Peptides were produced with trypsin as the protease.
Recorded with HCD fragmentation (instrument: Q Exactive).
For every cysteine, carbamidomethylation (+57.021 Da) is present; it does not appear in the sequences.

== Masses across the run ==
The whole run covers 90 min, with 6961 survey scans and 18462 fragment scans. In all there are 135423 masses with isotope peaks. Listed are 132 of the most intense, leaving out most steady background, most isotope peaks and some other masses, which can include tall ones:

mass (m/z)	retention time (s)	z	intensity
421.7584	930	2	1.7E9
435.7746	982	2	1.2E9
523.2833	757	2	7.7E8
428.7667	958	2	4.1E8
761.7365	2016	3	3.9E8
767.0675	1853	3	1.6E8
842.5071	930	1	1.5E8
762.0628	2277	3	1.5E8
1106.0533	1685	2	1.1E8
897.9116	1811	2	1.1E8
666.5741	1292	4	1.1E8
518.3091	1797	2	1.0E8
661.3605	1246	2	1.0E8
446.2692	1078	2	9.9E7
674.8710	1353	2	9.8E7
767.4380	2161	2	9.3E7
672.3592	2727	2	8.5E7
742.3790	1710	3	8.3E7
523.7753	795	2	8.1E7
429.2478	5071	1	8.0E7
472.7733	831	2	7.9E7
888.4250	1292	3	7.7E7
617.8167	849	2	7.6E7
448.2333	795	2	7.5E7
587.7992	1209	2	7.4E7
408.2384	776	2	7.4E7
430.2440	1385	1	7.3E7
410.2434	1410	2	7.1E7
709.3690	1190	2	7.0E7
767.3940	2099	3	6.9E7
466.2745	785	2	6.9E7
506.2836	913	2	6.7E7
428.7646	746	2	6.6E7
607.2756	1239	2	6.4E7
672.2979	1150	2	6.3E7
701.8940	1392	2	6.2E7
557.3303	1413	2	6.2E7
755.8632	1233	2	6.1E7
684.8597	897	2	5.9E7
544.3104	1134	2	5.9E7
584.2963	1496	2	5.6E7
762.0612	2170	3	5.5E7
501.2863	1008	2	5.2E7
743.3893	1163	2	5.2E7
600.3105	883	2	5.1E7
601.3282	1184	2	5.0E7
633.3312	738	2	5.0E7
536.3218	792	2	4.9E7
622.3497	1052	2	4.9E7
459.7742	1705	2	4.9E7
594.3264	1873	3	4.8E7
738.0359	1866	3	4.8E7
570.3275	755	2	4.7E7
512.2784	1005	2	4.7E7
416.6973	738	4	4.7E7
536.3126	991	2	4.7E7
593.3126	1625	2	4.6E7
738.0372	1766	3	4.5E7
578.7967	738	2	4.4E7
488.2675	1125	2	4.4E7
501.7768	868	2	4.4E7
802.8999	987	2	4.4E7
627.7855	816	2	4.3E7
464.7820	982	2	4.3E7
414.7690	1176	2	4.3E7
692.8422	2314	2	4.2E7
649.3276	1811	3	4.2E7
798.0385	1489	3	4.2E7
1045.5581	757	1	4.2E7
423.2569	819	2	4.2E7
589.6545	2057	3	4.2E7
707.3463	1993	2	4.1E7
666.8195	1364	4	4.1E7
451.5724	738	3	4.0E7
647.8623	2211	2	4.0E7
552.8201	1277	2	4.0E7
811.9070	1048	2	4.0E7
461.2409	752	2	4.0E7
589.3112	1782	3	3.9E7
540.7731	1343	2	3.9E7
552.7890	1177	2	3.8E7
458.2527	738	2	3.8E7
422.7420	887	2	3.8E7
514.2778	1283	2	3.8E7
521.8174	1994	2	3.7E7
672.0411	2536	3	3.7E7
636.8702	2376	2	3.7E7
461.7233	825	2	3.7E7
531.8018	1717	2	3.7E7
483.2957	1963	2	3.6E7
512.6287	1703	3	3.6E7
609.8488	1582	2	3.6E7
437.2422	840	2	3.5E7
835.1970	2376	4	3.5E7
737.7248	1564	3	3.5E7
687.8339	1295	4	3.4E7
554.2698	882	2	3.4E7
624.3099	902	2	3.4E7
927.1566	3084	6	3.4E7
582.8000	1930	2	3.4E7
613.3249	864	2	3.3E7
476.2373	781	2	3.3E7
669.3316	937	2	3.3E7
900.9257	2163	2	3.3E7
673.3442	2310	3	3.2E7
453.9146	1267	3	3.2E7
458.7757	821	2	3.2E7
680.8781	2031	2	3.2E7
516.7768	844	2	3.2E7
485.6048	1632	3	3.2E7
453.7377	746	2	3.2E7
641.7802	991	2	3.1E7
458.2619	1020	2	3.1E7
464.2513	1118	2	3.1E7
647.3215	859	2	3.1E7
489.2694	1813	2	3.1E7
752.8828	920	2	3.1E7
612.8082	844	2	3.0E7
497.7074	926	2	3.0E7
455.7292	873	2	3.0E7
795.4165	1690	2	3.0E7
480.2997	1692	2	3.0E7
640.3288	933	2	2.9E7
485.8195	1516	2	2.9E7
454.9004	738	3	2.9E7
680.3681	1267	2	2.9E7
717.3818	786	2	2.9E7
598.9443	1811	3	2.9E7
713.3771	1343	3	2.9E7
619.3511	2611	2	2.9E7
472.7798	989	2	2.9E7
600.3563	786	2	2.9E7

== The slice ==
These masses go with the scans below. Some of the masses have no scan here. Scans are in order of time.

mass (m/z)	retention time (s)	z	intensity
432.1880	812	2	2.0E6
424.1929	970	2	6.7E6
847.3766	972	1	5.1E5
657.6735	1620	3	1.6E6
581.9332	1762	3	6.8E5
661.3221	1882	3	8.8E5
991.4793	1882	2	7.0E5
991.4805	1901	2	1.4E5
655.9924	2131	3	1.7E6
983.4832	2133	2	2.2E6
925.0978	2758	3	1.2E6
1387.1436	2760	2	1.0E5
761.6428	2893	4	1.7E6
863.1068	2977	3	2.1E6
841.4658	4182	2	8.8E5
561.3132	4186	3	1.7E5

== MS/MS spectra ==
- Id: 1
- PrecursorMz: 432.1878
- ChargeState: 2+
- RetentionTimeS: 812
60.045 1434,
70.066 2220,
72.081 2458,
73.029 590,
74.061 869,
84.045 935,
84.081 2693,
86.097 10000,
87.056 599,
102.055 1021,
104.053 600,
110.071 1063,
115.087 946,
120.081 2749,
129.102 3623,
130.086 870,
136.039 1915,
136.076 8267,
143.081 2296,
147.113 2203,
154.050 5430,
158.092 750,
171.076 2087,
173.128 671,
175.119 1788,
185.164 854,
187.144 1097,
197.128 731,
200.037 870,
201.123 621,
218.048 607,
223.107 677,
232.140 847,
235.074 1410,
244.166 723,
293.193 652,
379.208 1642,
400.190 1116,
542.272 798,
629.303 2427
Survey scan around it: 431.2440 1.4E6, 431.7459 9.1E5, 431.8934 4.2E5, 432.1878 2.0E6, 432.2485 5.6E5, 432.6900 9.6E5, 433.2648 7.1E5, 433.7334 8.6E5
Match: SM(+15.99)SYFGR (prob. 90%)
Identified fragments: y1 at 175.119, y2 at 232.140, y3 at 379.208, y4 at 542.272, y5 at 629.303, b2 at 235.074, y1-NH3 at 158.092, b2-CH4SO at 171.076, a1 at 60.045, p-CH4SO 2+ at 400.190, Imm-M at 104.053, Imm-F at 120.081, Imm-Y at 136.076

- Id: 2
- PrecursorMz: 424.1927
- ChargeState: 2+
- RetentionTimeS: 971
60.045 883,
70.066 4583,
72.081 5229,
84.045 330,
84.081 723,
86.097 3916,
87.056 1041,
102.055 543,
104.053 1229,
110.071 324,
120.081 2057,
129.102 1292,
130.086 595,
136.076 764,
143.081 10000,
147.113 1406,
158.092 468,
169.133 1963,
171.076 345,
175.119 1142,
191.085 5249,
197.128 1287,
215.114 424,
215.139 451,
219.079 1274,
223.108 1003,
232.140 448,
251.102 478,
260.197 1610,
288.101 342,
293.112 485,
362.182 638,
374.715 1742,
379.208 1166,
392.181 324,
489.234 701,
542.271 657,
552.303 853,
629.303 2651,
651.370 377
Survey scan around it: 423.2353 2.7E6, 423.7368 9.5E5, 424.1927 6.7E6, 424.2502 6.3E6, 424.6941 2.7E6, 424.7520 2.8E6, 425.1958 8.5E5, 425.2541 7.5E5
Relative to scan 1, the neutral mass is about 15.99 Da lighter. Shared peaks include scan 1's y1, y2, y3, y4 and y5. Shifted by that mass: that scan's b2 to 219.079.
Match: SMSYFGR (prob. 99%)
Identified fragments: y1 at 175.119, y2 at 232.140, y3 at 379.208, y4 at 542.271, y5 at 629.303, b2 at 219.079, y1-NH3 at 158.092, y2-NH3 at 215.114, y3-NH3 at 362.182, b3-H2O at 288.101, a1 at 60.045, a2 at 191.085, Imm-M at 104.053, Imm-F at 120.081, Imm-Y at 136.076

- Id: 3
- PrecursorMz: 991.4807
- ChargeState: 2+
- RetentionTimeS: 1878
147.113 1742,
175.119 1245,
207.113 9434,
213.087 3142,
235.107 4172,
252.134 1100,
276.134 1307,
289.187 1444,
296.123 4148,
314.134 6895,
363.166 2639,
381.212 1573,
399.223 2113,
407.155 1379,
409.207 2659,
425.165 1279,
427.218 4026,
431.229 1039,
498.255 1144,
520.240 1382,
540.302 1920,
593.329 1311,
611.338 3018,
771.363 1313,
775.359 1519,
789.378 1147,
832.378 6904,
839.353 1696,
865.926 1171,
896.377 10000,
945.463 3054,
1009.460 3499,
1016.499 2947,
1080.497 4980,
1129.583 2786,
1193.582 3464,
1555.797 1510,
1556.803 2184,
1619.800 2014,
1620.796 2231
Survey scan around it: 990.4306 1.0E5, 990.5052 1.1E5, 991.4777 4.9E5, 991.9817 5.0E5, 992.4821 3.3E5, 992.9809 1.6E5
Match: SFQPDTIIAIGGGSSM(+15.99)DAAK (prob. 90%)
Identified fragments: y1 at 147.113, y3 at 289.187, y9 at 839.353, y10 at 896.377, y11 at 1009.460, y12 at 1080.497, y13 at 1193.582, y17 at 1619.800, b2 at 235.107, b3 at 363.166, b7 at 789.378, y9-CH4SO at 775.359, y10-CH4SO at 832.378, y11-CH4SO at 945.463, y12-CH4SO at 1016.499, y13-CH4SO at 1129.583, y17-CH4SO at 1555.797, b7-H2O at 771.363, a2 at 207.113, internal PD at 213.087, internal FQ at 276.134, internal PDT-H2O at 296.123, internal PDT at 314.134, internal PDTI at 427.218, internal PDTII at 540.302, internal PDTIIA at 611.338, y17-CH4SO iso1 at 1556.803, y17 iso1 at 1620.796

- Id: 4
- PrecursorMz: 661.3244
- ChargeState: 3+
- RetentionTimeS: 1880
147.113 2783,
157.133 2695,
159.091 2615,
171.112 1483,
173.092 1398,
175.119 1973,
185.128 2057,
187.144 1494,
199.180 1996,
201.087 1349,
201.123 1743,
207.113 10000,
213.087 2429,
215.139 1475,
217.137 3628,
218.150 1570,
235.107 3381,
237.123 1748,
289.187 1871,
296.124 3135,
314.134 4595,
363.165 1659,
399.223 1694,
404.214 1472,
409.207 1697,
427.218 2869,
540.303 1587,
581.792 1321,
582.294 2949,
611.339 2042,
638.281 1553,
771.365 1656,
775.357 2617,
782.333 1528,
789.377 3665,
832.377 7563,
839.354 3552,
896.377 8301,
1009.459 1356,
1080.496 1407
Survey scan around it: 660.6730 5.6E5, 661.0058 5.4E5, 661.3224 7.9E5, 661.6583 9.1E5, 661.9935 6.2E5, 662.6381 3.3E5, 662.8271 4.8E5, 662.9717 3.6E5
Same neutral mass as scan 3, at another charge and at about the same time. Recurring here: scan 3's b3, b7, y1, y3, y9, y10, y11 and y12.
Match: SFQPDTIIAIGGGSSM(+15.99)DAAK (prob. 99%)
Identified fragments: y1 at 147.113, y2 at 218.150, y3 at 289.187, y4 at 404.214, y6 at 638.281, y8 at 782.333, y9 at 839.354, y10 at 896.377, y11 at 1009.459, y12 at 1080.496, b2 at 235.107, b3 at 363.165, b7 at 789.377, y2-NH3 at 201.123, y9-CH4SO at 775.357, y10-CH4SO at 832.377, b7-H2O at 771.365, a2 at 207.113, internal IA-CO at 157.133, internal IG at 171.112, internal IA at 185.128, internal TI-CO at 187.144, internal PD at 213.087, internal TI at 215.139, internal PDT-H2O at 296.124, internal PDT at 314.134, internal PDTI at 427.218, internal PDTII at 540.303, internal PDTIIA at 611.339

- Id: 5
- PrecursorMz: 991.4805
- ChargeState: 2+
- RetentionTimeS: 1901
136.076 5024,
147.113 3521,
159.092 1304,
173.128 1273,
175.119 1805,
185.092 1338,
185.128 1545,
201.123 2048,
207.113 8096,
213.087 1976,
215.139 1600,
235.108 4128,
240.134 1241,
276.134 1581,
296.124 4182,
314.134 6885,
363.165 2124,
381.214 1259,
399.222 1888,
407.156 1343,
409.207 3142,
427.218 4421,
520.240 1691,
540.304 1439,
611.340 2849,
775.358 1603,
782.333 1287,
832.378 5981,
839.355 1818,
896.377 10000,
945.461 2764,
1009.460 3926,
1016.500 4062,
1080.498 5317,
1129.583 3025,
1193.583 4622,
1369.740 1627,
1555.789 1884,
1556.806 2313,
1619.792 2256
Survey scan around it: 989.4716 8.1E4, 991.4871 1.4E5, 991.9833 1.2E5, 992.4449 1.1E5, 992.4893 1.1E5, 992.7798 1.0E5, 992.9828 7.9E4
Same precursor as scan 3 and at about the same time. The peaks in common include that scan's b3, y1, y9, y10, y11, y12, y13 and y17.
Match: SFQPDTIIAIGGGSSM(+15.99)DAAK (prob. 90%)
Identified fragments: y1 at 147.113, y8 at 782.333, y9 at 839.355, y10 at 896.377, y11 at 1009.460, y12 at 1080.498, y13 at 1193.583, y17 at 1619.792, b2 at 235.108, b3 at 363.165, y2-NH3 at 201.123, y9-CH4SO at 775.358, y10-CH4SO at 832.378, y11-CH4SO at 945.461, y12-CH4SO at 1016.500, y13-CH4SO at 1129.583, y17-CH4SO at 1555.789, a2 at 207.113, internal PD-CO at 185.092, internal IA at 185.128, internal PD at 213.087, internal TI at 215.139, internal FQ at 276.134, internal PDT-H2O at 296.124, internal PDT at 314.134, internal PDTI at 427.218, internal PDTII at 540.304, internal PDTIIA at 611.340

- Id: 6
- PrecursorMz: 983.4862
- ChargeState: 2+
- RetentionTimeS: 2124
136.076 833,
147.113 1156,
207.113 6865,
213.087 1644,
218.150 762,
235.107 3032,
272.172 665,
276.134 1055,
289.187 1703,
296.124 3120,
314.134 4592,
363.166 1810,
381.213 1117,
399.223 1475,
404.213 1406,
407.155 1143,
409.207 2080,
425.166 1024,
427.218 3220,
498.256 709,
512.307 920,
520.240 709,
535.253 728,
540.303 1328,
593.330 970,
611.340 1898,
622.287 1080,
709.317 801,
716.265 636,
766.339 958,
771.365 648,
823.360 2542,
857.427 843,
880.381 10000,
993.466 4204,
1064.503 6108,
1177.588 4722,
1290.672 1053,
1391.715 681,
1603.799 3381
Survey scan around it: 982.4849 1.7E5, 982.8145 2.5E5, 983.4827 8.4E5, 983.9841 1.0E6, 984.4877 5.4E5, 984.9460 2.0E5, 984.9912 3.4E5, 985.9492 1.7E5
Relative to scan 5, this peptide measures about 15.99 Da lighter. Recurring here: scan 5's b2, b3 and y1. Shifted by that mass: that scan's y8 to 766.339, y9 to 823.360, y10 to 880.381, y11 to 993.466, y12 to 1064.503.
Match: SFQPDTIIAIGGGSSMDAAK (prob. 99%)
Identified fragments: y1 at 147.113, y2 at 218.150, y3 at 289.187, y4 at 404.213, y5 at 535.253, y6 at 622.287, y7 at 709.317, y8 at 766.339, y9 at 823.360, y10 at 880.381, y11 at 993.466, y12 at 1064.503, y13 at 1177.588, y14 at 1290.672, y15 at 1391.715, y17 at 1603.799, b2 at 235.107, b3 at 363.166, y18-H2O 2+ at 857.427, b7-H2O at 771.365, a2 at 207.113, internal PD at 213.087, internal FQ at 276.134, internal PDT-H2O at 296.124, internal PDT at 314.134, internal PDTI at 427.218, internal PDTII at 540.303, internal PDTIIA at 611.340

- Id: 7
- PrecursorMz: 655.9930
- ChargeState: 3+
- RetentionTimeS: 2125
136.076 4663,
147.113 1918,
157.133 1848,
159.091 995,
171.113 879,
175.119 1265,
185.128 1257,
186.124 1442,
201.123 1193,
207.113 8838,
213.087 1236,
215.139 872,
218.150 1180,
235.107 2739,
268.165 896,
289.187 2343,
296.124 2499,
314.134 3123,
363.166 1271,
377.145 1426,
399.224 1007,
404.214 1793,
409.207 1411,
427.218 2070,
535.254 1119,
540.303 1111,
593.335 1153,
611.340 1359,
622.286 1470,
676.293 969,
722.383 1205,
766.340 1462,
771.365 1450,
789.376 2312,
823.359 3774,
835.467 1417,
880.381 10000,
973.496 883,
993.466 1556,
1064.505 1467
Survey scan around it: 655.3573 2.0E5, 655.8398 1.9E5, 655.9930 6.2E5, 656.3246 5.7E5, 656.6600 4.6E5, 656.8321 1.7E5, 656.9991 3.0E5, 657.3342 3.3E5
Same neutral mass as scan 6, at another charge and at about the same time. The peaks in common include that scan's y4, y5, y6, y8, y9, y10, y11 and y12.
Match: SFQPDTIIAIGGGSSMDAAK (prob. 99%)
Identified fragments: y1 at 147.113, y2 at 218.150, y3 at 289.187, y4 at 404.214, y5 at 535.254, y6 at 622.286, y8 at 766.340, y9 at 823.359, y10 at 880.381, y11 at 993.466, y12 at 1064.505, b2 at 235.107, b3 at 363.166, b6 at 676.293, b7 at 789.376, b9 at 973.496, y2-NH3 at 201.123, b7-H2O at 771.365, a2 at 207.113, internal IA-CO at 157.133, internal IG at 171.113, internal IA at 185.128, internal PD at 213.087, internal TI at 215.139, internal PDT-H2O at 296.124, internal PDT at 314.134, internal PDTI at 427.218, internal PDTII at 540.303, internal PDTIIA at 611.340

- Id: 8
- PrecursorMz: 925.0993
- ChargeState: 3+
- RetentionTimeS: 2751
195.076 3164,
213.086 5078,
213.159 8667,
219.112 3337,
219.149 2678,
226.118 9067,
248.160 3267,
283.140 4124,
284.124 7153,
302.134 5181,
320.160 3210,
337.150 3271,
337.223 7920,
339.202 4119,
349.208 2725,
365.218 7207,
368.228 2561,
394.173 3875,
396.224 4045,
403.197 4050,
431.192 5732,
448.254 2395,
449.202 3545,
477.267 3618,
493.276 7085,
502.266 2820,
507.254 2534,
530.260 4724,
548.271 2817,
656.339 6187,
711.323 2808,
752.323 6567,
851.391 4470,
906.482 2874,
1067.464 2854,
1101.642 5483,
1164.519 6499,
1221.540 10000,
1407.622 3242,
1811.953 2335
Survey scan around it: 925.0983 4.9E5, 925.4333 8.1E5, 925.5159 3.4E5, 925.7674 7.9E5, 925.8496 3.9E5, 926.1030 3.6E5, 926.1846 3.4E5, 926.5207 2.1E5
Match: ETAFVYPGPIQYWGPSEVCDQTTK (prob. 99%)
Identified fragments: y2 at 248.160, y3 at 349.208, y4 at 477.267, y6 at 752.323, y7 at 851.391, y9 at 1067.464, y10 at 1164.519, y11 at 1221.540, y12 at 1407.622, b3 at 302.134, b4 at 449.202, b5 at 548.271, b2-H2O at 213.086, b3-H2O at 284.124, b4-H2O at 431.192, b5-H2O at 530.260, internal AF at 219.112, internal TAF at 320.160, internal PIQ at 339.202, internal PGPI at 365.218, internal GPIQ at 396.224, internal PGPIQ at 493.276, internal PIQY at 502.266, internal PGPIQY at 656.339

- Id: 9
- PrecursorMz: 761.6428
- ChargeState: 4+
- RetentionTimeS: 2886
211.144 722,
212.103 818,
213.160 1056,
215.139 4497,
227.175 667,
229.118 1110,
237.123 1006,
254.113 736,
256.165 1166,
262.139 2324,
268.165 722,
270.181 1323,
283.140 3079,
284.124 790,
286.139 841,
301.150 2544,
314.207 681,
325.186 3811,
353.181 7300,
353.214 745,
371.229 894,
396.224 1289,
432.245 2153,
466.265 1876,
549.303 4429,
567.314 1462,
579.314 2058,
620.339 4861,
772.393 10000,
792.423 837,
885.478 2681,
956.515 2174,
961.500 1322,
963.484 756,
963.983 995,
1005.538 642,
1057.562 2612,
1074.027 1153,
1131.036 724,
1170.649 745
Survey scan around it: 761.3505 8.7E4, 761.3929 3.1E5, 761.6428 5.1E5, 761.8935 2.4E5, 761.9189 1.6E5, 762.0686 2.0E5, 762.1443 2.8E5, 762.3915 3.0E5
Match: AQTLVGVLDGYFNQGSHHLNVNVFGIDK selected as M+1 (prob. 90%)
Identified fragments: y2 at 262.139, y4 at 432.245, y5 at 579.314, y7 at 792.423, y9 at 1005.538, y17 2+ at 963.484, y20 2+ at 1131.036, b3 at 301.150, b3-H2O at 283.140, b3-NH3 at 284.124, b4-H2O at 396.224, internal VGV at 256.165, internal LVG at 270.181, internal LDG at 286.139, internal TLV at 314.207, internal TLVG at 371.229, y17 2+ iso1 at 963.983

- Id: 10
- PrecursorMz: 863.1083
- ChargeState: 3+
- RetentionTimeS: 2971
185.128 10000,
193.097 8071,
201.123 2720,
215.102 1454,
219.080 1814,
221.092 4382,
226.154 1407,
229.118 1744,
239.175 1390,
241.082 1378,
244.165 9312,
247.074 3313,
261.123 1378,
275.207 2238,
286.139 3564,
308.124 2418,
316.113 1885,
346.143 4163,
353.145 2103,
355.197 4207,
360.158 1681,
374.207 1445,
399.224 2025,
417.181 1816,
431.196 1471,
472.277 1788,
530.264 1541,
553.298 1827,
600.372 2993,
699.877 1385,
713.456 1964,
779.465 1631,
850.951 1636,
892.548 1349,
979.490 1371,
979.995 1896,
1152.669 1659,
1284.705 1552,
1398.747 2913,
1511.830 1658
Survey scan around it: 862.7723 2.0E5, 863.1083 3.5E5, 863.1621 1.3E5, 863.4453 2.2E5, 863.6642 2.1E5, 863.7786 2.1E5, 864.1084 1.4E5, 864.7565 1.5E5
Match: IAVDMVDEGM(+15.99)INEQEALLKVEPK (prob. 90%)
Identified fragments: y2 at 244.165, y4 at 472.277, y5 at 600.372, y6 at 713.456, y17 2+ at 979.995, b2 at 185.128, b4 at 399.224, b5 at 530.264, y2-H2O at 226.154, y3-H2O at 355.197, internal AVD at 286.139, internal VDM at 346.143, internal AVDM at 417.181

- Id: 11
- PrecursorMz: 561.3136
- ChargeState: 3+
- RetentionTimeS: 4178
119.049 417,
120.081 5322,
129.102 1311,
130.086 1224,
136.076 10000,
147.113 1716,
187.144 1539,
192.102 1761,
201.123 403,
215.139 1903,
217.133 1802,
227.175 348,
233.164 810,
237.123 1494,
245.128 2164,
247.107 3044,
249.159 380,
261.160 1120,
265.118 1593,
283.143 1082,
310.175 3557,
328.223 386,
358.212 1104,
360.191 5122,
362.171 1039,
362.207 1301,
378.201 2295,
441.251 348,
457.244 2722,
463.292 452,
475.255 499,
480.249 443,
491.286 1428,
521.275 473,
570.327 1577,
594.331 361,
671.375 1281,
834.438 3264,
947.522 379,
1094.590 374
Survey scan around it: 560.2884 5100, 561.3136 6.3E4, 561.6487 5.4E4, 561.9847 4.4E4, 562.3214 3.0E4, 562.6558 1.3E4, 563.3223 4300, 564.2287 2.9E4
Match: YTLLPFLYTLFYK (prob. 99%)
Identified fragments: y1 at 147.113, y2 at 310.175, y3 at 457.244, y4 at 570.327, y5 at 671.375, y6 at 834.438, y7 at 947.522, y8 at 1094.590, b2 at 265.118, b3 at 378.201, b4 at 491.286, y1-H2O at 129.102, y1-NH3 at 130.086, b2-H2O at 247.107, b3-H2O at 360.191, a2 at 237.123, a4 at 463.292, internal TL-CO at 187.144, internal TL at 215.139, internal PF-CO at 217.133, internal LL at 227.175, internal FL-CO at 233.164, internal PF at 245.128, internal FL at 261.160, internal TLL at 328.223, internal LPF at 358.212, internal TLF at 362.207, internal PFLY at 521.275, Imm-F at 120.081, Imm-Y at 136.076

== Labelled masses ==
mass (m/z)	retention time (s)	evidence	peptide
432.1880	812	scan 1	SM(+15.99)SYFGR
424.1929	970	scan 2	SMSYFGR
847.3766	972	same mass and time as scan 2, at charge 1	SMSYFGR
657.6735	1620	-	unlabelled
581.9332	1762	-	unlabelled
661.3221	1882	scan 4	SFQPDTIIAIGGGSSM(+15.99)DAAK
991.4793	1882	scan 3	SFQPDTIIAIGGGSSM(+15.99)DAAK
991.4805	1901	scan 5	SFQPDTIIAIGGGSSM(+15.99)DAAK
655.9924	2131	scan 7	SFQPDTIIAIGGGSSMDAAK
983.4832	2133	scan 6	SFQPDTIIAIGGGSSMDAAK
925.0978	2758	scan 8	ETAFVYPGPIQYWGPSEVCDQTTK
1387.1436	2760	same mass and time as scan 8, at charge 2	ETAFVYPGPIQYWGPSEVCDQTTK
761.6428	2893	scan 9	AQTLVGVLDGYFNQGSHHLNVNVFGIDK selected as M+1
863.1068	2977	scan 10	IAVDMVDEGM(+15.99)INEQEALLKVEPK
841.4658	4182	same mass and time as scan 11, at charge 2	YTLLPFLYTLFYK
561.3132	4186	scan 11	YTLLPFLYTLFYK